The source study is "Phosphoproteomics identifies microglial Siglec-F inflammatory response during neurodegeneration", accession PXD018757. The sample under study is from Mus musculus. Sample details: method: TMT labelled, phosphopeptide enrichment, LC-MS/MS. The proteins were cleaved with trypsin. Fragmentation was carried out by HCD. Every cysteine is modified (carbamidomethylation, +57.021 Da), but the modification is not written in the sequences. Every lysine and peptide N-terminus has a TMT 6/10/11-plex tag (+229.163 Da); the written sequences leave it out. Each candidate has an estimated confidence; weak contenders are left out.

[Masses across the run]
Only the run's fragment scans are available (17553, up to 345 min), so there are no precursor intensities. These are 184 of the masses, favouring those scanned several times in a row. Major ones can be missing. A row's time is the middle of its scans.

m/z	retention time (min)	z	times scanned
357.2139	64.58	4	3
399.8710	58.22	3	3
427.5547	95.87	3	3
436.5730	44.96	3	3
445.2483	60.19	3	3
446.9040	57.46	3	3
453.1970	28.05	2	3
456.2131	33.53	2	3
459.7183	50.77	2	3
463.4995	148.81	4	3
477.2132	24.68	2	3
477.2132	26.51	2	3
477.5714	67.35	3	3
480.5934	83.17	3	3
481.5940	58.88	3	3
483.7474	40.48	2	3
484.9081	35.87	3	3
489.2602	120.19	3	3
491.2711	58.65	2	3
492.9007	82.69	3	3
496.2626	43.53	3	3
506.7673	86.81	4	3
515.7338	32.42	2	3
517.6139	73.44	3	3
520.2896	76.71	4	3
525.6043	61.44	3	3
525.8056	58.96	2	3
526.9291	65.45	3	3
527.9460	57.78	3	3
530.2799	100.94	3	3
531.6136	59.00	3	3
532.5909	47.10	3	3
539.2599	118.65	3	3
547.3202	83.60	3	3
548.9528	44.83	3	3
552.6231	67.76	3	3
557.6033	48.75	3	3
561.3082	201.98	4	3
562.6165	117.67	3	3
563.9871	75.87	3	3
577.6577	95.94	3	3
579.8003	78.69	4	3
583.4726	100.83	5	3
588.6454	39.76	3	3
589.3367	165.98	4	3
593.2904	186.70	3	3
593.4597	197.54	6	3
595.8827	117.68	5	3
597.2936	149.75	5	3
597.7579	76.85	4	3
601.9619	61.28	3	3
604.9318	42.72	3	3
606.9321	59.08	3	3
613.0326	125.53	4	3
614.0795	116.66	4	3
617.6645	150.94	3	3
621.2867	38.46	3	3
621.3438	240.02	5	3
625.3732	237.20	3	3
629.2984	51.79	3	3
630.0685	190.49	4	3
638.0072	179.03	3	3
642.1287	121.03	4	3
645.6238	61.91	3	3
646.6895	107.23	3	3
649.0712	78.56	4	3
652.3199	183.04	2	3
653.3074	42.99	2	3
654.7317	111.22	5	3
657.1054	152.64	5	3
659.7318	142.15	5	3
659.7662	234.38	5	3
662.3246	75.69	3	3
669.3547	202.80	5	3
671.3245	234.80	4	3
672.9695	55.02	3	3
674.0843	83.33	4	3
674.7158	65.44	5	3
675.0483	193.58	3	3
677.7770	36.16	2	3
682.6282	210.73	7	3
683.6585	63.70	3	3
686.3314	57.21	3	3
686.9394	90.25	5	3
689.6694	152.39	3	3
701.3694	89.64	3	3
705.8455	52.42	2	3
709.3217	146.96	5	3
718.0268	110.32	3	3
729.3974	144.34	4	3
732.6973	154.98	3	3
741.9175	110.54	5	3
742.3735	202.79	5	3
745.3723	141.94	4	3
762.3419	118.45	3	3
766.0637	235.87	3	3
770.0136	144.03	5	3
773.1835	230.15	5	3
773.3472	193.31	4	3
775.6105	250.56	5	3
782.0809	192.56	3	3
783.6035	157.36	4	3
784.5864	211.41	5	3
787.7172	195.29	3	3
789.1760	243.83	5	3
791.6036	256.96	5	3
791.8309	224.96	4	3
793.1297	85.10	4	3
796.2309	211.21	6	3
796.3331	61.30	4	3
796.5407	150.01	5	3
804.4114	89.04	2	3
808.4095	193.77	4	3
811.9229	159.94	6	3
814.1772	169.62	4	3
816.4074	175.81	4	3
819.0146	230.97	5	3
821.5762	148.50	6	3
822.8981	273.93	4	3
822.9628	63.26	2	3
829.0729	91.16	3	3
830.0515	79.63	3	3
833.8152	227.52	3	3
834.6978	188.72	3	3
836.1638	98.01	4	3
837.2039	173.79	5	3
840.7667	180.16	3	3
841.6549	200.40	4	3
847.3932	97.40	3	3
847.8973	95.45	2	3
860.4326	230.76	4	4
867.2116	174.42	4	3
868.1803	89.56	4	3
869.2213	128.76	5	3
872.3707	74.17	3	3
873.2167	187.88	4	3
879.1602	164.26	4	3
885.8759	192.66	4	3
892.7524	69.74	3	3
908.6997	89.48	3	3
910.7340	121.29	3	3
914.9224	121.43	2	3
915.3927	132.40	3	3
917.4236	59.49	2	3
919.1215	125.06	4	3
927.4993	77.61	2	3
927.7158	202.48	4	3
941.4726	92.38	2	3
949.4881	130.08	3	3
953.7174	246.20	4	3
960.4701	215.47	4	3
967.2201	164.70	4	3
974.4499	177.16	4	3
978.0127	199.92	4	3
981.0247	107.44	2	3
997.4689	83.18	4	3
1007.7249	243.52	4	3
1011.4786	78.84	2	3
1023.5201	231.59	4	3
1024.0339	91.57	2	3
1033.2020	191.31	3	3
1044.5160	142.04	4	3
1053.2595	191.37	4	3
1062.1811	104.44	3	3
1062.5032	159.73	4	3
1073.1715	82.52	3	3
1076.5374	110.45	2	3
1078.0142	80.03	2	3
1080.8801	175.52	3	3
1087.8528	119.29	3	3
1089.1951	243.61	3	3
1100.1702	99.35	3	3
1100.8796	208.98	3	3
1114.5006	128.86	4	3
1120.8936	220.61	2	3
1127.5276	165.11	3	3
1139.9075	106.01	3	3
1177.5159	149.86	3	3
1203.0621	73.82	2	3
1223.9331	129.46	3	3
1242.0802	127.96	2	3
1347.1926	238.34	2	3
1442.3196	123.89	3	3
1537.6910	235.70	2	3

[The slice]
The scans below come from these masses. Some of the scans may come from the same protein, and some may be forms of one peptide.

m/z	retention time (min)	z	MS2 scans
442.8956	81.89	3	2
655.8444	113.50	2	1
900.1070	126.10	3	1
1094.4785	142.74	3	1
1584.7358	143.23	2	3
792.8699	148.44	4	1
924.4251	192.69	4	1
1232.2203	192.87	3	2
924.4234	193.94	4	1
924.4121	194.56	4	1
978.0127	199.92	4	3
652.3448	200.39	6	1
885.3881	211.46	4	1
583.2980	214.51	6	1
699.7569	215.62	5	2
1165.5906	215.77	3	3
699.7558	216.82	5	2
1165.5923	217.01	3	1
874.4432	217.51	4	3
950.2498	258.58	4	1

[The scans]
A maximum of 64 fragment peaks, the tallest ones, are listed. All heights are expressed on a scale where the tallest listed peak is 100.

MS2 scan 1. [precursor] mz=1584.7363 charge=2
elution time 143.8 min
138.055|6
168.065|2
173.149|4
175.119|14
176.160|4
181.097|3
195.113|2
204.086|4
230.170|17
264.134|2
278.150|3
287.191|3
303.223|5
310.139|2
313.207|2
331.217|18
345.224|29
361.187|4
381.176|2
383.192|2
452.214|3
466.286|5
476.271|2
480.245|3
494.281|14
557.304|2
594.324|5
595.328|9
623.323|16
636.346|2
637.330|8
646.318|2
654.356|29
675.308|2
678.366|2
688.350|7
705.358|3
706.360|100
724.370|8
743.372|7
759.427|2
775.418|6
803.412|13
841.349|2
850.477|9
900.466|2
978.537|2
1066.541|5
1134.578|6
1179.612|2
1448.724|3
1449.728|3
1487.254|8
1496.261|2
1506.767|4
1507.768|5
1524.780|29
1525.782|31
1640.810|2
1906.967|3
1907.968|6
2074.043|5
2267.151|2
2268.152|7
Ions assigned:
* 175.12 = y1
* 195.11 = internal PP
* 230.17 = whole tag
* 303.22 = a1
* 310.14 = internal PPD
* 331.22 = b1
* 345.22 = y3
* 381.18 = internal PPDA
* 383.19 = internal PGLD
* 466.29 = a2
* 476.27 = b2-H2O
* 480.25 = internal PGLDP
* 494.28 = b2
* 557.30 = y5
* 595.33 = a3
* 623.32 = b3
* 636.35 = y6-H2O
* 637.33 = y6-NH3
* 654.36 = y6
* 675.31 = internal PTFSNQ
* 705.36 = y13-H2O²⁺
* 706.36 = b4-H3PO4
* 803.41 = b5-H3PO4
* 850.48 = y8
* 900.47 = b6-H3PO4
* 978.54 = y9
* 1179.61 = y11
* 1506.77 = y14-H2O
* 1507.77 = y14-H2O M+1
* 1524.78 = y14
* 1525.78 = y14 M+1
* 1906.97 = y18
* 1907.97 = y18 M+1
* 2267.15 = y22-H3PO4
Call: TYET[+79.9663]PPPS[+79.9663]PGLDPTFSNQPVPPDAVR [0.99]
Source protein: MAGUK p55 subfamily member 2 (Mpp2, Q9WV34)

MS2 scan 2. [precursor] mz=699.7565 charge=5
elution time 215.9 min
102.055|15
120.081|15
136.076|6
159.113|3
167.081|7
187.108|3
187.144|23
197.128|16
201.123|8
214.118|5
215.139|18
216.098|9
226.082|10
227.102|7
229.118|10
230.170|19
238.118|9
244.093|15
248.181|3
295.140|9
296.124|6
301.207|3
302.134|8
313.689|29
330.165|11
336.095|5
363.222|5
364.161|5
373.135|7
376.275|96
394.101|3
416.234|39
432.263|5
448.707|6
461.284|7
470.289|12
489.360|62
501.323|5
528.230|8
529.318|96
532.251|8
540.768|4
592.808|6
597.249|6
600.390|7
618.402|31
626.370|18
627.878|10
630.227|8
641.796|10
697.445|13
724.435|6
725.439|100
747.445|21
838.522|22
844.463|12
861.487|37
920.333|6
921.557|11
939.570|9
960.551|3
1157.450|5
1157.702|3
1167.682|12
Ions assigned:
* 102.06 = imm(E)
* 159.11 = internal SV-CO
* 187.11 = internal SV
* 187.14 = internal IT-CO
* 197.13 = internal PV
* 201.12 = internal DL-CO
* 214.12 = internal VN
* 215.14 = internal IT
* 216.10 = internal NE-CO
* 226.08 = internal NE-H2O
* 227.10 = internal PE
* 229.12 = internal DL
* 230.17 = whole tag
* 244.09 = internal NE
* 301.21 = b1
* 302.13 = internal SVD
* 330.17 = internal TID
* 336.10 = internal PAS[+79.9663]
* 373.14 = internal NEE
* 376.28 = y1
* 394.10 = internal S[+79.9663]PE
* 416.23 = b2
* 489.36 = y2
* 501.32 = a3
* 528.23 = internal PESVD
* 529.32 = b3
* 600.39 = y3-H2O
* 618.40 = y3
* 626.37 = b4
* 697.45 = a5
* 725.44 = b5
* 747.45 = y4
* 838.52 = b6
* 844.46 = y5-NH3
* 861.49 = y5
* 921.56 = b7-H2O
* 939.57 = b7
* 960.55 = y6
* 1167.68 = b9
Call: ADLPVITIDPAS[+79.9663]PQS[+79.9663]PESVDLVNEELK [0.75]; else ADLPVITIDPAS[+79.9663]PQSPES[+79.9663]VDLVNEELK [0.10]; else ADLPVITIDPASPQS[+79.9663]PES[+79.9663]VDLVNEELK [0.10]
The site of the modification is ambiguous.
Source protein: Sodium/hydrogen exchanger 1 (Slc9a1, Q61165)

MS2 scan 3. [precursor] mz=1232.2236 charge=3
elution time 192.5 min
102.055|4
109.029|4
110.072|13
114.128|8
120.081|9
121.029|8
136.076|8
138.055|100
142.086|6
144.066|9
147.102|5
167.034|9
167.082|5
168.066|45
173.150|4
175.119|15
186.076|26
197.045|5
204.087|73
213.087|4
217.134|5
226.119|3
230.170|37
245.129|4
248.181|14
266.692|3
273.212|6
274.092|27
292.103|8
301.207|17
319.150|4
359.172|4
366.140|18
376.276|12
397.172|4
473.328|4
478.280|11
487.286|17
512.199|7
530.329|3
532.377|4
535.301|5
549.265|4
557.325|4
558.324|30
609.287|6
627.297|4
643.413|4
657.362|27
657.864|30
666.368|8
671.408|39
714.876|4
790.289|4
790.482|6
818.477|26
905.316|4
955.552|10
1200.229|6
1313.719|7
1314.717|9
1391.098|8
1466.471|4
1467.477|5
Ions assigned:
* 102.06 = imm(E)
* 120.08 = imm(F)
* 136.08 = imm(Y)
* 175.12 = y1
* 230.17 = whole tag
* 266.69 = y2²⁺
* 273.21 = a1
* 301.21 = b1
* 359.17 = internal PFN
* 397.17 = internal PPSD
* 478.28 = y6-H3PO4²⁺
* 487.29 = b2
* 512.20 = internal PPSDD
* 530.33 = a3
* 532.38 = y2
* 535.30 = y7-H3PO4²⁺
* 558.32 = b3
* 643.41 = a4
* 657.36 = y9-H3PO4²⁺
* 657.86 = y9-H3PO4²⁺ M+1
* 671.41 = b4
* 714.88 = y10-H3PO4²⁺
* 790.48 = a5
* 818.48 = b5
* 955.55 = y6-H3PO4
* 1313.72 = y9-H3PO4
* 1314.72 = y9-H3PO4 M+1
Call: AWALFPPSDDYDDTDDDDPFNPQES[+79.9663]KR [0.90]
Source protein: Protein tweety homolog 1 (Ttyh1, Q9D3A9)

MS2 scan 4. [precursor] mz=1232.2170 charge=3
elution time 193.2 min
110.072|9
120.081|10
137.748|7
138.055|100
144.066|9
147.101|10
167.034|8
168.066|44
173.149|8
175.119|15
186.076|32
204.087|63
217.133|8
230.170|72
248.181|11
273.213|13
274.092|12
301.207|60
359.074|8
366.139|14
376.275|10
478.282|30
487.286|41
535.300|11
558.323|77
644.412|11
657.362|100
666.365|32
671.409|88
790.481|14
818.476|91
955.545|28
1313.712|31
The same precursor as scan 3. Recurring here: that scan's b1, b2, b3, b4, b5 and y1.
Ions assigned:
* 120.08 = imm(F)
* 175.12 = y1
* 230.17 = whole tag
* 273.21 = a1
* 301.21 = b1
* 478.28 = y6-H3PO4²⁺
* 487.29 = b2
* 535.30 = y7-H3PO4²⁺
* 558.32 = b3
* 657.36 = y9-H3PO4²⁺
* 671.41 = b4
* 790.48 = a5
* 818.48 = b5
* 955.55 = y6-H3PO4
* 1313.71 = y9-H3PO4
Call: AWALFPPSDDYDDTDDDDPFNPQES[+79.9663]KR [0.90]
Source protein: Protein tweety homolog 1 (Ttyh1, Q9D3A9)

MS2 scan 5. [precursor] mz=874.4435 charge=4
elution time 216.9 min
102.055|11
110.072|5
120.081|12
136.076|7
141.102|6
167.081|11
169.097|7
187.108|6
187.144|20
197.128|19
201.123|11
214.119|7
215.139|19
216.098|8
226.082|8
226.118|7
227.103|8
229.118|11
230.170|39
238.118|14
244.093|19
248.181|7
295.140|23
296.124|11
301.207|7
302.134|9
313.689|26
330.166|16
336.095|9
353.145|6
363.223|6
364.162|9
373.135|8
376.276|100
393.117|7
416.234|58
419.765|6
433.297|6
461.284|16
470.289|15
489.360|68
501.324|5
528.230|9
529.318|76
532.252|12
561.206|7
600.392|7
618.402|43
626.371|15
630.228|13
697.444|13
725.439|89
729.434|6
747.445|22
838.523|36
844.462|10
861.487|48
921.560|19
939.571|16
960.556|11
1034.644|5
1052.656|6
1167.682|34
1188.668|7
Ions assigned:
* 102.06 = imm(E)
* 141.10 = internal PA-CO
* 169.10 = internal PA
* 187.11 = internal SV
* 187.14 = internal IT-CO
* 197.13 = internal PV
* 201.12 = internal DL-CO
* 214.12 = internal VN
* 215.14 = internal IT
* 216.10 = internal NE-CO
* 226.08 = internal NE-H2O
* 226.12 = internal PQ
* 227.10 = internal PE
* 229.12 = internal DL
* 230.17 = whole tag
* 244.09 = internal NE
* 301.21 = b1
* 302.13 = internal SVD
* 330.17 = internal TID
* 336.10 = internal PAS[+79.9663]
* 373.14 = internal NEE
* 376.28 = y1
* 393.12 = internal S[+79.9663]PQ
* 416.23 = b2
* 489.36 = y2
* 501.32 = a3
* 528.23 = internal PESVD
* 529.32 = b3
* 561.21 = internal PAS[+79.9663]PQ
* 600.39 = y3-H2O
* 618.40 = y3
* 626.37 = b4
* 697.44 = a5
* 725.44 = b5
* 729.43 = y4-H2O
* 747.45 = y4
* 838.52 = b6
* 844.46 = y5-NH3
* 861.49 = y5
* 921.56 = b7-H2O
* 939.57 = b7
* 960.56 = y6
* 1034.64 = b8-H2O
* 1052.66 = b8
* 1167.68 = b9
* 1188.67 = y8
Call: ADLPVITIDPAS[+79.9663]PQS[+79.9663]PESVDLVNEELK [0.75]; else ADLPVITIDPAS[+79.9663]PQSPES[+79.9663]VDLVNEELK [0.15]; else ADLPVITIDPASPQS[+79.9663]PES[+79.9663]VDLVNEELK [0.10]
The site of the modification is ambiguous.
Source protein: Sodium/hydrogen exchanger 1 (Slc9a1, Q61165)

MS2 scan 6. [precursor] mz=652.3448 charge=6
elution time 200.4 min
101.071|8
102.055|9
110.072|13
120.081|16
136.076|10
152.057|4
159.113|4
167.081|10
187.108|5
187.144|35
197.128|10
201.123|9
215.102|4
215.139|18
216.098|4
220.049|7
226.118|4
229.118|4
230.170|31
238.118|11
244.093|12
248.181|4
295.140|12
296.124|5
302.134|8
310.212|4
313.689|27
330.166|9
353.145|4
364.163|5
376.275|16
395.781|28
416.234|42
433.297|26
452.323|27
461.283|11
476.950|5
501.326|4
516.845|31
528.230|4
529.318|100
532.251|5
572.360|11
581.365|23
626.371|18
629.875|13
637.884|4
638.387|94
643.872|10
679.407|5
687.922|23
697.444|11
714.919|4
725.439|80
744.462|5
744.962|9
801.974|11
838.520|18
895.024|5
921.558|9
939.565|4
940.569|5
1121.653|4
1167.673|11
Ions assigned:
* 101.07 = imm(Q)
* 102.06 = imm(E)
* 159.11 = internal SV-CO
* 187.11 = internal SV
* 187.14 = internal IT-CO
* 197.13 = internal PV
* 201.12 = internal DL-CO
* 215.10 = internal VD
* 215.14 = internal IT
* 216.10 = internal NE-CO
* 226.12 = internal PQ
* 229.12 = internal DL
* 230.17 = whole tag
* 244.09 = internal NE
* 302.13 = internal SVD
* 310.21 = internal LPV
* 330.17 = internal TID
* 376.28 = y1
* 395.78 = y3²⁺
* 416.23 = b2
* 433.30 = y2
* 452.32 = y4²⁺
* 501.33 = a3
* 516.85 = y5²⁺
* 528.23 = internal PESVD
* 529.32 = b3
* 572.36 = y6-H2O²⁺
* 581.37 = y6²⁺
* 626.37 = b4
* 629.88 = y7-NH3²⁺
* 638.39 = y7²⁺
* 679.41 = y8-NH3²⁺
* 687.92 = y8²⁺
* 697.44 = a5
* 725.44 = b5
* 744.46 = y9²⁺
* 801.97 = y10²⁺
* 838.52 = b6
* 895.02 = y12²⁺
* 921.56 = b7-H2O
* 939.57 = b7
* 1167.67 = b9
Call: ADLPVITIDPAS[+79.9663]PQS[+79.9663]PESVDLVNEELKGK [0.85]
Source protein: Sodium/hydrogen exchanger 1 (Slc9a1, Q61165)

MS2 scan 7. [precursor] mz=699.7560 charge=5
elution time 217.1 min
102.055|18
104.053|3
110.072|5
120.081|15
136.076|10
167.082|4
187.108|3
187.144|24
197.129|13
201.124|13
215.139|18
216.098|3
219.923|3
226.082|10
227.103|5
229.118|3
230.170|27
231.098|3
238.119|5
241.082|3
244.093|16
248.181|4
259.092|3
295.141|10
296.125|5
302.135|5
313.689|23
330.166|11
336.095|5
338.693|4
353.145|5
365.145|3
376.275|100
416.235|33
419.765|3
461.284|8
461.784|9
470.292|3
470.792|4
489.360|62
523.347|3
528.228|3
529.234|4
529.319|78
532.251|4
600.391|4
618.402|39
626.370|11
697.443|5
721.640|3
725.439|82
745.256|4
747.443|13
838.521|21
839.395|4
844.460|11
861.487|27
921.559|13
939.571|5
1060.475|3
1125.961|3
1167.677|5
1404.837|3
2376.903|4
Relative to scan 6, the neutral mass is about 414.28 Da lighter. The peaks in common include scan 6's b2, b3, b4, b5, b6, b7, b9 and y1.
Ions assigned:
* 102.06 = imm(E)
* 187.11 = internal SV
* 187.14 = internal IT-CO
* 197.13 = internal PV
* 201.12 = internal DL-CO
* 215.14 = internal IT
* 216.10 = internal NE-CO
* 226.08 = internal NE-H2O
* 227.10 = internal PE
* 229.12 = internal DL
* 230.17 = whole tag
* 231.10 = internal EE-CO
* 241.08 = internal EE-H2O
* 244.09 = internal NE
* 259.09 = internal EE
* 302.14 = internal SVD
* 330.17 = internal TID
* 336.10 = internal PAS[+79.9663]
* 376.28 = y1
* 416.24 = b2
* 489.36 = y2
* 528.23 = internal PESVD
* 529.32 = b3
* 600.39 = y3-H2O
* 618.40 = y3
* 626.37 = b4
* 697.44 = a5
* 725.44 = b5
* 747.44 = y4
* 838.52 = b6
* 844.46 = y5-NH3
* 861.49 = y5
* 921.56 = b7-H2O
* 939.57 = b7
* 1167.68 = b9
Call: ADLPVITIDPAS[+79.9663]PQS[+79.9663]PESVDLVNEELK [0.65]; else ADLPVITIDPAS[+79.9663]PQSPES[+79.9663]VDLVNEELK [0.15]; else ADLPVITIDPASPQS[+79.9663]PES[+79.9663]VDLVNEELK [0.10]
The site of the modification is ambiguous.
Source protein: Sodium/hydrogen exchanger 1 (Slc9a1, Q61165)

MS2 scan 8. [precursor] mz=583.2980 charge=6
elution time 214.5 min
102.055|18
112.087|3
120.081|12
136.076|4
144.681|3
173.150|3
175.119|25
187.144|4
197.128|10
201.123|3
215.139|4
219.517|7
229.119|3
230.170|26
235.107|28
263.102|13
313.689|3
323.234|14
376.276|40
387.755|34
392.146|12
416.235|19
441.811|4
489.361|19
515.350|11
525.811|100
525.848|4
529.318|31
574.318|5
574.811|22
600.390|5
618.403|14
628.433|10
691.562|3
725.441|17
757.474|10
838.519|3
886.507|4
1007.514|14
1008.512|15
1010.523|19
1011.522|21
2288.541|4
Ions assigned:
* 102.06 = imm(E)
* 230.17 = whole tag
* 376.28 = y1
* 416.24 = b2
* 489.36 = y2
* 529.32 = b3
* 600.39 = y3-H2O
* 618.40 = y3
* 725.44 = b5
* 838.52 = b6
Call: ADLPVITIDPAS[+79.9663]PQS[+79.9663]PESVDLVNEELK [0.30]; else ADLPVIT[+79.9663]IDPAS[+79.9663]PQSPESVDLVNEELK [0.20]; else ADLPVIT[+79.9663]IDPASPQS[+79.9663]PESVDLVNEELK [0.20]; else ADLPVITIDPAS[+79.9663]PQSPES[+79.9663]VDLVNEELK [0.05]
The site of the modification is ambiguous.
Source protein: Sodium/hydrogen exchanger 1 (Slc9a1, Q61165), if the peptide is right

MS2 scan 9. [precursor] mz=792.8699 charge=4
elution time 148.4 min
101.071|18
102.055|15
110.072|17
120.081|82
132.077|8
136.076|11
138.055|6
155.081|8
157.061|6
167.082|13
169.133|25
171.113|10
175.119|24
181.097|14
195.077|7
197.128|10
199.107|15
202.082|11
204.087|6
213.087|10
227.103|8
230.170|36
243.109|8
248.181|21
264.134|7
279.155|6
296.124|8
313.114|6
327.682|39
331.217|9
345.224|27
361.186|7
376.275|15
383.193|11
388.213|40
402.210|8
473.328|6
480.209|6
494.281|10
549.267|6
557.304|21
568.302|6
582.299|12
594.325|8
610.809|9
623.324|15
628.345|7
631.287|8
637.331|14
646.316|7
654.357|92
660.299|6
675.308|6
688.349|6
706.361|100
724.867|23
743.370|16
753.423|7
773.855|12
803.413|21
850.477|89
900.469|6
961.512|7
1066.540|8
The same neutral mass as scan 1, at another charge, but 5 min later. The peaks in common include scan 1's b1, b2, b3, y1, y3, y5, y6 and y8.
Ions assigned:
* 101.07 = imm(Q)
* 102.06 = imm(E)
* 120.08 = imm(F)
* 136.08 = imm(Y)
* 155.08 = internal PG
* 169.13 = internal PV-CO
* 171.11 = internal GL
* 175.12 = y1
* 181.10 = internal PT-H2O
* 197.13 = internal PV
* 199.11 = internal PT
* 202.08 = internal SN
* 213.09 = internal DP
* 230.17 = whole tag
* 243.11 = internal NQ
* 279.16 = y5²⁺
* 327.68 = y6²⁺
* 331.22 = b1
* 345.22 = y3
* 383.19 = internal PGLD
* 494.28 = b2
* 557.30 = y5
* 623.32 = b3
* 637.33 = y6-NH3
* 654.36 = y6
* 675.31 = internal PTFSNQ
* 706.36 = b4-H3PO4
* 753.42 = y7
* 803.41 = b5-H3PO4
* 850.48 = y8
* 900.47 = b6-H3PO4
* 961.51 = y9-NH3
Call: TYET[+79.9663]PPPS[+79.9663]PGLDPTFSNQPVPPDAVR [0.90]
Source protein: MAGUK p55 subfamily member 2 (Mpp2, Q9WV34)

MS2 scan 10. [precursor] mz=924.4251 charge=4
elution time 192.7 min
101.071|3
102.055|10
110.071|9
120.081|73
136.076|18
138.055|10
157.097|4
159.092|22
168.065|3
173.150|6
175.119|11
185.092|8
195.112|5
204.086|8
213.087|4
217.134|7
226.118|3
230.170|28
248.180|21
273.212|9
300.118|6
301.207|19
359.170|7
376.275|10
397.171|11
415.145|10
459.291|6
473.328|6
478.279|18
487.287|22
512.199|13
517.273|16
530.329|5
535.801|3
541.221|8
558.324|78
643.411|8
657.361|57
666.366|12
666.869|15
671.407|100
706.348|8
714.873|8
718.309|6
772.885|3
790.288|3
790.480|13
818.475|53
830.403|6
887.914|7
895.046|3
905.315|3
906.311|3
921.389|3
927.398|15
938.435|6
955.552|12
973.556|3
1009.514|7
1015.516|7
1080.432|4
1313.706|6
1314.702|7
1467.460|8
Same neutral mass as scan 3, at another charge and at about the same time. Shared peaks include scan 3's b1, b2, b3, b4, b5 and y1.
Ions assigned:
* 101.07 = imm(Q)
* 102.06 = imm(E)
* 120.08 = imm(F)
* 136.08 = imm(Y)
* 157.10 = internal PS-CO
* 159.09 = imm(W)
* 175.12 = y1
* 185.09 = internal PS
* 195.11 = internal PP
* 213.09 = internal DP
* 226.12 = internal PQ
* 230.17 = whole tag
* 273.21 = a1
* 300.12 = internal PSD
* 301.21 = b1
* 359.17 = internal PFN
* 397.17 = internal PPSD
* 415.15 = internal PSDD
* 459.29 = a2
* 478.28 = y6-H3PO4²⁺
* 487.29 = b2
* 512.20 = internal PPSDD
* 530.33 = a3
* 558.32 = b3
* 643.41 = a4
* 657.36 = y9-H3PO4²⁺
* 671.41 = b4
* 706.35 = y9²⁺
* 714.87 = y10-H3PO4²⁺
* 790.48 = a5
* 818.48 = b5
* 927.40 = y13-H2O²⁺
* 955.55 = y6-H3PO4
* 1313.71 = y9-H3PO4
* 1314.70 = y9-H3PO4 M+1
Call: AWALFPPSDDYDDTDDDDPFNPQES[+79.9663]KR [0.90]
Source protein: Protein tweety homolog 1 (Ttyh1, Q9D3A9)

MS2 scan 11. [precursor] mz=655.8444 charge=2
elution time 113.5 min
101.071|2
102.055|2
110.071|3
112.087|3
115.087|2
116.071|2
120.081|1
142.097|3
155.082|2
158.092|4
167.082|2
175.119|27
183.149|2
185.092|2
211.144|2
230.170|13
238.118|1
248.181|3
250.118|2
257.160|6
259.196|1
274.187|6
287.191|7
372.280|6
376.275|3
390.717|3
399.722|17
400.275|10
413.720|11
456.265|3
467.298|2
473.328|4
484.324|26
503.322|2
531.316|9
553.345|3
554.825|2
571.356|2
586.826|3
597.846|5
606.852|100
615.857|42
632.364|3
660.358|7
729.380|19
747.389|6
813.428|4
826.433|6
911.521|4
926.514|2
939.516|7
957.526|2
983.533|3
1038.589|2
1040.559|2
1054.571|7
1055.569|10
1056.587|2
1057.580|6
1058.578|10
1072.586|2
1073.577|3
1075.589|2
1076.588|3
Ions assigned:
* 102.06 = imm(E)
* 112.09 = imm(R-NH3)
* 158.09 = y1-NH3
* 175.12 = y1
* 183.15 = internal PI-CO
* 211.14 = internal PI
* 230.17 = whole tag
* 257.16 = y2-NH3
* 259.20 = a1
* 274.19 = y2
* 287.19 = b1
* 372.28 = a2
* 400.28 = b2
* 467.30 = y4-NH3
* 484.32 = y4
* 503.32 = a3
* 531.32 = b3
* 553.35 = y5-H3PO4
* 606.85 = p-H3PO4²⁺
* 632.36 = a4
* 660.36 = b4
* 729.38 = b5-H3PO4
* 813.43 = y7-H3PO4
* 826.43 = b6-H3PO4
* 926.51 = y8-H3PO4
* 939.52 = b7-H3PO4
* 1038.59 = b8-H3PO4
Call: GIMES[+79.9663]PIVR [0.99]
Source protein: MAGUK p55 subfamily member 2 (Mpp2, Q9WV34)

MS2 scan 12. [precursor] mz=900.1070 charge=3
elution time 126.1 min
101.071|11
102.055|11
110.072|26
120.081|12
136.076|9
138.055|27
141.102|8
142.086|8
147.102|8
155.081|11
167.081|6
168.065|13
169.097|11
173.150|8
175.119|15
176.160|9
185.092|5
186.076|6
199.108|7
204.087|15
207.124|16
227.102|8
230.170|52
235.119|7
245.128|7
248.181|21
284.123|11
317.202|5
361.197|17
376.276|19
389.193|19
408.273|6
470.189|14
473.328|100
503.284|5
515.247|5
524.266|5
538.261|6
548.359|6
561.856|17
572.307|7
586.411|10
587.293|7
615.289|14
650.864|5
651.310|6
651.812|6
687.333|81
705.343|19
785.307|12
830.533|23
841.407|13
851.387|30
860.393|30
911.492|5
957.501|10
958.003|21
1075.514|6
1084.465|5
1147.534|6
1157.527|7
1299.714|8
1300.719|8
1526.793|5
Ions assigned:
* 102.06 = imm(E)
* 110.07 = imm(H)
* 120.08 = imm(F)
* 230.17 = whole tag
* 284.12 = internal EPG
* 376.28 = y1
* 389.19 = internal PGPH
* 470.19 = internal PGEGE
* 473.33 = y2
* 503.28 = b2
* 538.26 = b8-H3PO4²⁺
* 572.31 = b3-H3PO4
* 586.41 = y3
* 615.29 = internal PGPHPE
* 651.31 = b10-H3PO4²⁺
* 651.81 = b10-H3PO4²⁺ M+1
* 687.33 = b4-H3PO4
* 785.31 = b4
* 830.53 = y5
* 841.41 = b6-H3PO4
* 957.50 = y16²⁺
* 958.00 = y16²⁺ M+1
* 1075.51 = b8-H3PO4
* 1299.71 = y10
* 1300.72 = y10 M+1
Call: CLS[+79.9663]DPGPHPEPGEGEPFIPK [0.99]
Source protein: Sodium/hydrogen exchanger 1 (Slc9a1, Q61165)

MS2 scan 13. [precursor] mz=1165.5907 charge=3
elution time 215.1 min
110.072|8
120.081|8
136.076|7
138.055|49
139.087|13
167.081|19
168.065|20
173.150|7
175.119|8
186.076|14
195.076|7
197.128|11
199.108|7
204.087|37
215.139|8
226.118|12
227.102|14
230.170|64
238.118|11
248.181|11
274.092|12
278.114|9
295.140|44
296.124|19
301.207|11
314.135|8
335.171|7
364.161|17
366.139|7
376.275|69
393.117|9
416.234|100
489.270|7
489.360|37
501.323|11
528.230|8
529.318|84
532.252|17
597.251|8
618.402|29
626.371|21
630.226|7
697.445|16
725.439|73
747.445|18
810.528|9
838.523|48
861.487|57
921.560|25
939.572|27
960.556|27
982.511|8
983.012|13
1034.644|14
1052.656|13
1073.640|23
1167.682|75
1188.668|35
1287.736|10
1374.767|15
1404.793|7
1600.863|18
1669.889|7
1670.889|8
Compared with scan 6, the neutral mass is about 414.27 Da lighter. Recurring here: that scan's b2, b3, b4, b5, b6, b7, b9 and y1.
Ions assigned:
* 197.13 = internal PV
* 199.11 = internal PE-CO
* 215.14 = internal IT
* 226.12 = internal PQ
* 227.10 = internal PE
* 230.17 = whole tag
* 296.12 = internal PES-H2O
* 301.21 = b1
* 314.14 = internal PES
* 376.28 = y1
* 393.12 = internal S[+79.9663]PQ
* 416.23 = b2
* 489.36 = y2
* 501.32 = a3
* 528.23 = internal PESVD
* 529.32 = b3
* 618.40 = y3
* 626.37 = b4
* 697.45 = a5
* 725.44 = b5
* 747.45 = y4
* 810.53 = a6
* 838.52 = b6
* 861.49 = y5
* 921.56 = b7-H2O
* 939.57 = b7
* 960.56 = y6
* 1034.64 = b8-H2O
* 1052.66 = b8
* 1073.64 = y7
* 1167.68 = b9
* 1188.67 = y8
* 1287.74 = y9
* 1374.77 = y10
* 1404.79 = b12-H3PO4
* 1600.86 = y12
* 1669.89 = y13-H3PO4
* 1670.89 = y13-H3PO4 M+1
Call: ADLPVITIDPAS[+79.9663]PQS[+79.9663]PESVDLVNEELK [0.99]
Source protein: Sodium/hydrogen exchanger 1 (Slc9a1, Q61165)

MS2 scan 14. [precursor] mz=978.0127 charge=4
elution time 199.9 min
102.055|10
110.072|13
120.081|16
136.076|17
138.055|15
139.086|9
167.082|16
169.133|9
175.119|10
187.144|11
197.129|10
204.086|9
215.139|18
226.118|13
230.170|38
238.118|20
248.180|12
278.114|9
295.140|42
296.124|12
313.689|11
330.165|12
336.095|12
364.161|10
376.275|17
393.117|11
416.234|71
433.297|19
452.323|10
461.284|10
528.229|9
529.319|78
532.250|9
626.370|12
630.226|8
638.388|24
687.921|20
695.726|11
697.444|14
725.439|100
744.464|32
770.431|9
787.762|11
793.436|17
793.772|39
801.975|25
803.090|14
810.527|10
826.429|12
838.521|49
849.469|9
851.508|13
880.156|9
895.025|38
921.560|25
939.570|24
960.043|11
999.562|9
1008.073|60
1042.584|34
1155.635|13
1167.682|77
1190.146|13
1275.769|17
Same neutral mass as scan 6, at another charge and at about the same time. Shared peaks include scan 6's y1, y2, y4²⁺, y7²⁺, y8²⁺, y9²⁺, y10²⁺ and y12²⁺.
Ions assigned:
* 102.06 = imm(E)
* 169.13 = internal PV-CO
* 187.14 = internal IT-CO
* 197.13 = internal PV
* 215.14 = internal IT
* 226.12 = internal PQ
* 230.17 = whole tag
* 330.17 = internal TID
* 336.10 = internal PAS[+79.9663]
* 376.28 = y1
* 393.12 = internal S[+79.9663]PQ
* 416.23 = b2
* 433.30 = y2
* 452.32 = y4²⁺
* 528.23 = internal PESVD
* 529.32 = b3
* 626.37 = b4
* 638.39 = y7²⁺
* 687.92 = y8²⁺
* 697.44 = a5
* 725.44 = b5
* 744.46 = y9²⁺
* 801.98 = y10²⁺
* 803.09 = y17³⁺
* 810.53 = a6
* 838.52 = b6
* 851.51 = y11²⁺
* 895.03 = y12²⁺
* 921.56 = b7-H2O
* 939.57 = b7
* 999.56 = y14-NH3²⁺
* 1008.07 = y14²⁺
* 1042.58 = y15-H3PO4²⁺
* 1167.68 = b9
* 1275.77 = y7
Call: ADLPVITIDPAS[+79.9663]PQS[+79.9663]PESVDLVNEELKGK [0.99]
Source protein: Sodium/hydrogen exchanger 1 (Slc9a1, Q61165)

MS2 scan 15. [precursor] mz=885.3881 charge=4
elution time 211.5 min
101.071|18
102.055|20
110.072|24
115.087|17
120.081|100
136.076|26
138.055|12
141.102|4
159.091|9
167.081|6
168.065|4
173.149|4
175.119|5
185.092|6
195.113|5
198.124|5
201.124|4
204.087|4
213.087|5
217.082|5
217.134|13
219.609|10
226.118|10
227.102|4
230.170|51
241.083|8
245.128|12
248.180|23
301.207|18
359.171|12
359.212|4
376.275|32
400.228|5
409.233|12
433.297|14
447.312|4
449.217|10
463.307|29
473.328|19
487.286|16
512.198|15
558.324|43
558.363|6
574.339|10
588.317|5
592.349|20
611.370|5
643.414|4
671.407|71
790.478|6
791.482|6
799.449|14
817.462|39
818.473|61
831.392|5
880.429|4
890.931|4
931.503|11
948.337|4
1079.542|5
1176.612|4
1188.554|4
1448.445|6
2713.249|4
Ions assigned:
* 101.07 = imm(Q)
* 102.06 = imm(E)
* 120.08 = imm(F)
* 136.08 = imm(Y)
* 159.09 = imm(W)
* 185.09 = internal DP-CO
* 195.11 = internal PP
* 198.12 = internal PQ-CO
* 213.09 = internal DP
* 217.08 = internal DT
* 217.13 = internal FP-CO
* 226.12 = internal PQ
* 230.17 = whole tag
* 245.13 = internal FP
* 301.21 = b1
* 359.17 = internal PFN
* 376.28 = y1
* 400.23 = y5-H2O²⁺
* 409.23 = y5²⁺
* 463.31 = y2
* 487.29 = b2
* 558.32 = b3
* 574.34 = y3-H2O
* 588.32 = y8²⁺
* 592.35 = y3
* 643.41 = a4
* 671.41 = b4
* 790.48 = a5
* 791.48 = a5 M+1
* 799.45 = y5-H2O
* 817.46 = y5
* 818.47 = b5
* 931.50 = y6
Call: AWALFPPS[+79.9663]DDYDDTDDDDPFNPQESK [0.45]; else AWALFPPSDDY[+79.9663]DDTDDDDPFNPQESK [0.30]; else AWALFPPSDDYDDT[+79.9663]DDDDPFNPQESK [0.15]
The site of the modification is ambiguous.
Source protein: Protein tweety homolog 1 (Ttyh1, Q9D3A9)

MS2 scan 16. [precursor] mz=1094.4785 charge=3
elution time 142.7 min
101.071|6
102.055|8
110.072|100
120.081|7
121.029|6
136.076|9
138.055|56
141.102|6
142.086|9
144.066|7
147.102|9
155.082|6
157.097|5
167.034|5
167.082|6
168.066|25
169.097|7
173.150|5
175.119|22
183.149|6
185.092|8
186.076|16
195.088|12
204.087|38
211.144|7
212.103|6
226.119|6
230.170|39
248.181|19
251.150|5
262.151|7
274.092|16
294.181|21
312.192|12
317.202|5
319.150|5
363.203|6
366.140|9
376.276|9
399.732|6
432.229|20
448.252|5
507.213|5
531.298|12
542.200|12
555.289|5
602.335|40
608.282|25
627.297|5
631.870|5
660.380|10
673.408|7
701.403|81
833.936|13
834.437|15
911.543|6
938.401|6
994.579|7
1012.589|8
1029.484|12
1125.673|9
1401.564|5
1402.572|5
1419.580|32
Ions assigned:
* 102.06 = imm(E)
* 110.07 = imm(H)
* 136.08 = imm(Y)
* 155.08 = internal PG
* 175.12 = y1
* 183.15 = internal PL-CO
* 195.09 = internal HG
* 211.14 = internal PL
* 230.17 = whole tag
* 251.15 = internal LH
* 262.15 = y2
* 294.18 = internal PLT-H2O
* 312.19 = internal PLT
* 317.20 = b1
* 432.23 = b2
* 448.25 = y4
* 531.30 = b3
* 602.34 = b4
* 608.28 = y5
* 631.87 = b10²⁺
* 660.38 = b11²⁺
* 673.41 = a5
* 701.40 = b5
* 833.94 = b14-H3PO4²⁺
* 834.44 = b14-H3PO4²⁺ M+1
* 911.54 = b7
* 938.40 = y9
* 994.58 = b8-H2O
* 1012.59 = b8
* 1125.67 = b9
* 1419.58 = y14-H3PO4
Call: SDVAVPLTLHGYS[+79.9663]DPGS[+79.9663]EESGADCSVSR [0.85]; else SDVAVPLTLHGYS[+79.9663]DPGSEES[+79.9663]GADCSVSR [0.10]
The site of the modification is ambiguous.
Source protein: MAP6 domain-containing protein 1 (Map6d1, Q14BB9)

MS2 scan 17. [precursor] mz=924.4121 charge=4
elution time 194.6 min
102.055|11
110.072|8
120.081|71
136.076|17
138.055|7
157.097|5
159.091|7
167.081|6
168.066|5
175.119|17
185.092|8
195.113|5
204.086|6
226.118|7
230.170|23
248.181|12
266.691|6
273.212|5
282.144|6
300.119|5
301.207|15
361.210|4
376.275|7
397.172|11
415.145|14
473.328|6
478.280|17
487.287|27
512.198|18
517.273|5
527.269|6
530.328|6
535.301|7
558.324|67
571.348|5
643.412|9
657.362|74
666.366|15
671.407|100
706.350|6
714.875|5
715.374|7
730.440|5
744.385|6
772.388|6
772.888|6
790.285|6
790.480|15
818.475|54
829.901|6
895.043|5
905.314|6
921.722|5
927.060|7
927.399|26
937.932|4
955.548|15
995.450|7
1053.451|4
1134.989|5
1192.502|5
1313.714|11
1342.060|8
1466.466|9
The same neutral mass as scan 4, at another charge. Shared peaks include scan 4's b1, b2, b3, b4, b5 and y1.
Ions assigned:
* 102.06 = imm(E)
* 120.08 = imm(F)
* 136.08 = imm(Y)
* 157.10 = internal PS-CO
* 159.09 = imm(W)
* 167.08 = internal PS-H2O
* 175.12 = y1
* 185.09 = internal PS
* 195.11 = internal PP
* 226.12 = internal PQ
* 230.17 = whole tag
* 266.69 = y2²⁺
* 273.21 = a1
* 282.14 = internal PPS
* 300.12 = internal PSD
* 301.21 = b1
* 397.17 = internal PPSD
* 415.15 = internal PSDD
* 478.28 = y6-H3PO4²⁺
* 487.29 = b2
* 512.20 = internal PPSDD
* 527.27 = y6²⁺
* 530.33 = a3
* 535.30 = y7-H3PO4²⁺
* 558.32 = b3
* 643.41 = a4
* 657.36 = y9-H3PO4²⁺
* 671.41 = b4
* 706.35 = y9²⁺
* 714.88 = y10-H3PO4²⁺
* 715.37 = y10-H3PO4²⁺ M+1
* 730.44 = y4-H3PO4
* 772.39 = y11-H3PO4²⁺
* 772.89 = y11-H3PO4²⁺ M+1
* 790.48 = a5
* 818.48 = b5
* 829.90 = y12-H3PO4²⁺
* 927.40 = y13-H2O²⁺
* 937.93 = y14-H3PO4²⁺
* 955.55 = y6-H3PO4
* 995.45 = y15-H3PO4²⁺
* 1313.71 = y9-H3PO4
Call: AWALFPPSDDYDDTDDDDPFNPQES[+79.9663]KR [0.99]
Source protein: Protein tweety homolog 1 (Ttyh1, Q9D3A9)

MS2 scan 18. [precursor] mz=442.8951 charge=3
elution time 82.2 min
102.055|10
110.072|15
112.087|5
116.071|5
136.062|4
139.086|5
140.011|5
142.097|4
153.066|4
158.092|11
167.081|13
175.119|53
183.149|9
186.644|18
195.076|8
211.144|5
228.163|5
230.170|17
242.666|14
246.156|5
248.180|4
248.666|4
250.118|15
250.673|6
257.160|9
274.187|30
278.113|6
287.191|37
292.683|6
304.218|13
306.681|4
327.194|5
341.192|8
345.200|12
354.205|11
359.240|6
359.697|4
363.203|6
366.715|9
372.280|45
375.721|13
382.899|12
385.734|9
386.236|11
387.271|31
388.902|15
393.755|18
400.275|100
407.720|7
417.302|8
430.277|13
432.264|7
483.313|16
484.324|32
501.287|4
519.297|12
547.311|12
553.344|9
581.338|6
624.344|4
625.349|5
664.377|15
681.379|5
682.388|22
Relative to scan 11, this peptide measures about 15.99 Da heavier. Recurring here: that scan's b1, b2, y1, y2 and y4. Moved by the same mass: that scan's b3 to 547.31.
Ions assigned:
* 102.06 = imm(E)
* 112.09 = imm(R-NH3)
* 158.09 = y1-NH3
* 175.12 = y1
* 183.15 = internal PI-CO
* 211.14 = internal PI
* 230.17 = whole tag
* 242.67 = y4²⁺
* 257.16 = y2-NH3
* 274.19 = y2
* 287.19 = b1
* 372.28 = a2
* 387.27 = y3
* 400.28 = b2
* 483.31 = b3-CH4SO
* 484.32 = y4
* 547.31 = b3
* 553.34 = y5-H3PO4
* 682.39 = y6-H3PO4
Call: GIM[+15.9949]ES[+79.9663]PIVR [0.99]
Source protein: MAGUK p55 subfamily member 2 (Mpp2, Q9WV34)

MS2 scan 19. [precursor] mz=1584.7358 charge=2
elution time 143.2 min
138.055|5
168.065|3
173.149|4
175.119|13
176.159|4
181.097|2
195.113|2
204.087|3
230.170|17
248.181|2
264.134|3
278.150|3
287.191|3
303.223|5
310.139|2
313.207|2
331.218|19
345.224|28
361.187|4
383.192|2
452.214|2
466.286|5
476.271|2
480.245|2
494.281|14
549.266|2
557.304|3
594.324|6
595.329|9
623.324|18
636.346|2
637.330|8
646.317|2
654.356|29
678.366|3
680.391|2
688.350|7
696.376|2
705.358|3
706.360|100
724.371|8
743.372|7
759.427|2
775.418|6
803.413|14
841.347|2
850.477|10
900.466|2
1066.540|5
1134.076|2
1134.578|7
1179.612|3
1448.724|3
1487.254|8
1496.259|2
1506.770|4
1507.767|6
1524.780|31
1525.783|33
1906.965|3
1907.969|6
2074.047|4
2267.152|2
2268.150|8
The same precursor as scan 1. Shared peaks include scan 1's y1, y3, y5, y6, y8, y11, y14 and y18.
Ions assigned:
* 175.12 = y1
* 195.11 = internal PP
* 230.17 = whole tag
* 303.22 = a1
* 310.14 = internal PPD
* 331.22 = b1
* 345.22 = y3
* 383.19 = internal PGLD
* 466.29 = a2
* 476.27 = b2-H2O
* 480.25 = internal PGLDP
* 494.28 = b2
* 557.30 = y5
* 595.33 = a3
* 623.32 = b3
* 636.35 = y6-H2O
* 637.33 = y6-NH3
* 654.36 = y6
* 705.36 = y13-H2O²⁺
* 706.36 = b4-H3PO4
* 803.41 = b5-H3PO4
* 850.48 = y8
* 900.47 = b6-H3PO4
* 1134.08 = y22-H3PO4²⁺
* 1179.61 = y11
* 1506.77 = y14-H2O
* 1507.77 = y14-H2O M+1
* 1524.78 = y14
* 1525.78 = y14 M+1
* 1906.97 = y18
* 1907.97 = y18 M+1
* 2267.15 = y22-H3PO4
Call: TYET[+79.9663]PPPS[+79.9663]PGLDPTFSNQPVPPDAVR [0.99]
Source protein: MAGUK p55 subfamily member 2 (Mpp2, Q9WV34)

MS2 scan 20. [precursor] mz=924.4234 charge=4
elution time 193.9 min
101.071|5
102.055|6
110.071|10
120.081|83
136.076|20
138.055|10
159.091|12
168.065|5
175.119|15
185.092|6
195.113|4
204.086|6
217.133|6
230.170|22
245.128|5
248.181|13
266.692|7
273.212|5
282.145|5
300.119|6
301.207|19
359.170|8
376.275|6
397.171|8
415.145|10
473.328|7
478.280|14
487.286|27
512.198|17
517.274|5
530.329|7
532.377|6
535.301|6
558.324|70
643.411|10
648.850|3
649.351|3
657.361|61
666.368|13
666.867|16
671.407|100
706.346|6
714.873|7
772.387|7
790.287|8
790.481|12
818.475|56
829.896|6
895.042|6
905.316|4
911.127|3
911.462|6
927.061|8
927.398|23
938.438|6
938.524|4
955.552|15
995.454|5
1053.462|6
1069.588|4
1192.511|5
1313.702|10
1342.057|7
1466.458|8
Same precursor as scan 10. Shared peaks include that scan's b1, b2, b3, b4, b5, y1 and y9²⁺.
Ions assigned:
* 101.07 = imm(Q)
* 102.06 = imm(E)
* 120.08 = imm(F)
* 136.08 = imm(Y)
* 159.09 = imm(W)
* 175.12 = y1
* 185.09 = internal PS
* 195.11 = internal PP
* 217.13 = internal FP-CO
* 230.17 = whole tag
* 245.13 = internal FP
* 266.69 = y2²⁺
* 273.21 = a1
* 282.15 = internal PPS
* 300.12 = internal PSD
* 301.21 = b1
* 359.17 = internal PFN
* 397.17 = internal PPSD
* 415.15 = internal PSDD
* 478.28 = y6-H3PO4²⁺
* 487.29 = b2
* 512.20 = internal PPSDD
* 530.33 = a3
* 532.38 = y2
* 535.30 = y7-H3PO4²⁺
* 558.32 = b3
* 643.41 = a4
* 657.36 = y9-H3PO4²⁺
* 671.41 = b4
* 706.35 = y9²⁺
* 714.87 = y10-H3PO4²⁺
* 772.39 = y11-H3PO4²⁺
* 790.48 = a5
* 818.48 = b5
* 829.90 = y12-H3PO4²⁺
* 927.40 = y13-H2O²⁺
* 955.55 = y6-H3PO4
* 995.45 = y15-H3PO4²⁺
* 1069.59 = y7-H3PO4
Call: AWALFPPSDDYDDTDDDDPFNPQES[+79.9663]KR [0.90]
Source protein: Protein tweety homolog 1 (Ttyh1, Q9D3A9)

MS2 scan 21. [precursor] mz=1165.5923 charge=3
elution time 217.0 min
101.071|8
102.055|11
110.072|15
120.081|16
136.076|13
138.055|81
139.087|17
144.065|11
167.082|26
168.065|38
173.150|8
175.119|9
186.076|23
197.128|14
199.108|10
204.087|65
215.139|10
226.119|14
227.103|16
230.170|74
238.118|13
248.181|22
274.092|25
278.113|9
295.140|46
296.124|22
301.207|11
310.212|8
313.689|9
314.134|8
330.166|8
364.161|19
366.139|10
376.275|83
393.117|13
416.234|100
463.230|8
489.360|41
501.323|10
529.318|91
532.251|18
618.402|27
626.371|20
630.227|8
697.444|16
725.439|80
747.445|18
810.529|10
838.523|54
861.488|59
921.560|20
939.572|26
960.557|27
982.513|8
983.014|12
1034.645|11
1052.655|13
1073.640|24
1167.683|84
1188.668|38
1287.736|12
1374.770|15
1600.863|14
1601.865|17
The same precursor as scan 13, but 2 min later. The peaks in common include that scan's y4, y5, y6, y7, y8, y9, y10 and y12.
Ions assigned:
* 101.07 = imm(Q)
* 102.06 = imm(E)
* 197.13 = internal PV
* 199.11 = internal PE-CO
* 215.14 = internal IT
* 226.12 = internal PQ
* 227.10 = internal PE
* 230.17 = whole tag
* 296.12 = internal PES-H2O
* 301.21 = b1
* 310.21 = internal LPV
* 314.13 = internal PES
* 330.17 = internal TID
* 376.28 = y1
* 393.12 = internal S[+79.9663]PQ
* 416.23 = b2
* 489.36 = y2
* 501.32 = a3
* 529.32 = b3
* 618.40 = y3
* 626.37 = b4
* 697.44 = a5
* 725.44 = b5
* 747.45 = y4
* 810.53 = a6
* 838.52 = b6
* 861.49 = y5
* 921.56 = b7-H2O
* 939.57 = b7
* 960.56 = y6
* 1034.65 = b8-H2O
* 1052.66 = b8
* 1073.64 = y7
* 1167.68 = b9
* 1188.67 = y8
* 1287.74 = y9
* 1374.77 = y10
* 1600.86 = y12
* 1601.87 = y12 M+1
Call: ADLPVITIDPAS[+79.9663]PQS[+79.9663]PESVDLVNEELK [0.99]
Source protein: Sodium/hydrogen exchanger 1 (Slc9a1, Q61165)

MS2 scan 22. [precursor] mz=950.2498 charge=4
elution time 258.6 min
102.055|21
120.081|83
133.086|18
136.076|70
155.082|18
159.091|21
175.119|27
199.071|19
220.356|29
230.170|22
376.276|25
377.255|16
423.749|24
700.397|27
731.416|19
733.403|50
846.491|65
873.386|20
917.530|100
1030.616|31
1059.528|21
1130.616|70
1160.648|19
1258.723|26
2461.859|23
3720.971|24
Ions assigned:
* 102.06 = imm(E)
* 120.08 = imm(F)
* 136.08 = imm(Y)
* 155.08 = internal PG
* 159.09 = imm(W)
* 175.12 = y1
* 230.17 = whole tag
* 700.40 = y6
* 733.40 = b5
* 846.49 = b6
* 917.53 = b7
* 1030.62 = b8
* 1130.62 = y10
* 1258.72 = b10
Call: LADFGLAIEVEGEQQAWFGFAGTPGYLSPEVLR selected as M+1 [0.90]
Source protein: Calcium/calmodulin-dependent protein kinase type II subunit alpha (Camk2a, P11798)

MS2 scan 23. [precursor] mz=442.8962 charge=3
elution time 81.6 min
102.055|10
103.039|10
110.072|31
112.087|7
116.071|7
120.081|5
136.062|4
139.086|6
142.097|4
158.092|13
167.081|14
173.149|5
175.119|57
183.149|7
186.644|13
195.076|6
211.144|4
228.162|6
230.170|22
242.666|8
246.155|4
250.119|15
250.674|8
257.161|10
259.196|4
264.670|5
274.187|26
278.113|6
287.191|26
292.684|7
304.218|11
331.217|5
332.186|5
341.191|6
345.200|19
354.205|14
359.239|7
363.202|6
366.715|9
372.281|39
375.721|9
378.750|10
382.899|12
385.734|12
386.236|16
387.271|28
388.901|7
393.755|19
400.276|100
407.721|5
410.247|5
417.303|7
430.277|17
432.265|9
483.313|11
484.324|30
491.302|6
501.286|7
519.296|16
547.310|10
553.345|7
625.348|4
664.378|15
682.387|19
The same precursor as scan 18. Recurring here: scan 18's b1, b2, b3, y1, y2, y3, y4 and y4²⁺.
Ions assigned:
* 102.06 = imm(E)
* 112.09 = imm(R-NH3)
* 158.09 = y1-NH3
* 175.12 = y1
* 183.15 = internal PI-CO
* 211.14 = internal PI
* 230.17 = whole tag
* 242.67 = y4²⁺
* 257.16 = y2-NH3
* 259.20 = a1
* 274.19 = y2
* 287.19 = b1
* 372.28 = a2
* 387.27 = y3
* 400.28 = b2
* 483.31 = b3-CH4SO
* 484.32 = y4
* 547.31 = b3
* 553.35 = y5-H3PO4
* 682.39 = y6-H3PO4
Call: GIM[+15.9949]ES[+79.9663]PIVR [0.99]
Source protein: MAGUK p55 subfamily member 2 (Mpp2, Q9WV34)

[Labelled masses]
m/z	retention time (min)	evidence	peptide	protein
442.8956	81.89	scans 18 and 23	GIM[+15.9949]ES[+79.9663]PIVR	Mpp2
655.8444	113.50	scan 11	GIMES[+79.9663]PIVR	Mpp2
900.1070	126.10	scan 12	CLS[+79.9663]DPGPHPEPGEGEPFIPK	Slc9a1
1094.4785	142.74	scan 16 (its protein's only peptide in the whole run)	SDVAVPLTLHGYS[+79.9663]DPGS[+79.9663]EESGADCSVSR (site uncertain)	Map6d1 (rests on one peptide)
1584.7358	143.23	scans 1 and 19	TYET[+79.9663]PPPS[+79.9663]PGLDPTFSNQPVPPDAVR	Mpp2
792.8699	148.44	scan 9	TYET[+79.9663]PPPS[+79.9663]PGLDPTFSNQPVPPDAVR	Mpp2
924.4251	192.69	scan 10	AWALFPPSDDYDDTDDDDPFNPQES[+79.9663]KR	Ttyh1
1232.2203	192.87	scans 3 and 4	AWALFPPSDDYDDTDDDDPFNPQES[+79.9663]KR	Ttyh1
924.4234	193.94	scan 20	AWALFPPSDDYDDTDDDDPFNPQES[+79.9663]KR	Ttyh1
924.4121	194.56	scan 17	AWALFPPSDDYDDTDDDDPFNPQES[+79.9663]KR	Ttyh1
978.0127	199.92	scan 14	ADLPVITIDPAS[+79.9663]PQS[+79.9663]PESVDLVNEELKGK	Slc9a1
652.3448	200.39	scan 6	ADLPVITIDPAS[+79.9663]PQS[+79.9663]PESVDLVNEELKGK	Slc9a1
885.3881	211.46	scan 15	AWALFPPS[+79.9663]DDYDDTDDDDPFNPQESK (site uncertain)	Ttyh1
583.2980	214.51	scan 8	ADLPVITIDPAS[+79.9663]PQS[+79.9663]PESVDLVNEELK (only a guess)	Slc9a1, if the peptide is right
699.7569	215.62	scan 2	ADLPVITIDPAS[+79.9663]PQS[+79.9663]PESVDLVNEELK (site uncertain)	Slc9a1
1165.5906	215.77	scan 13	ADLPVITIDPAS[+79.9663]PQS[+79.9663]PESVDLVNEELK	Slc9a1
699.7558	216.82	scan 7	ADLPVITIDPAS[+79.9663]PQS[+79.9663]PESVDLVNEELK (site uncertain)	Slc9a1
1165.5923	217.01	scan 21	ADLPVITIDPAS[+79.9663]PQS[+79.9663]PESVDLVNEELK	Slc9a1
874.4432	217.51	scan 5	ADLPVITIDPAS[+79.9663]PQS[+79.9663]PESVDLVNEELK (site uncertain)	Slc9a1
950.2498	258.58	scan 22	LADFGLAIEVEGEQQAWFGFAGTPGYLSPEVLR selected as M+1	Camk2a

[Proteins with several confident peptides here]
- Scans 1, 9, 11, 18, 19 and 23: 2 peptides of MAGUK p55 subfamily member 2 (Mpp2, Q9WV34). These scans cover residues 38-46 and 114-139 of its 552 residues.
- Scans 2, 5, 6, 7, 12, 13, 14 and 21: 3 peptides of Sodium/hydrogen exchanger 1 (Slc9a1, Q61165). These scans cover residues 716-744 and 799-818 of its 820 residues. Scan 8 may belong here too.
- Scans 3, 4, 10, 15, 17 and 20: 2 peptides of Protein tweety homolog 1 (Ttyh1, Q9D3A9). These scans cover residues 416-442 of its 450 residues.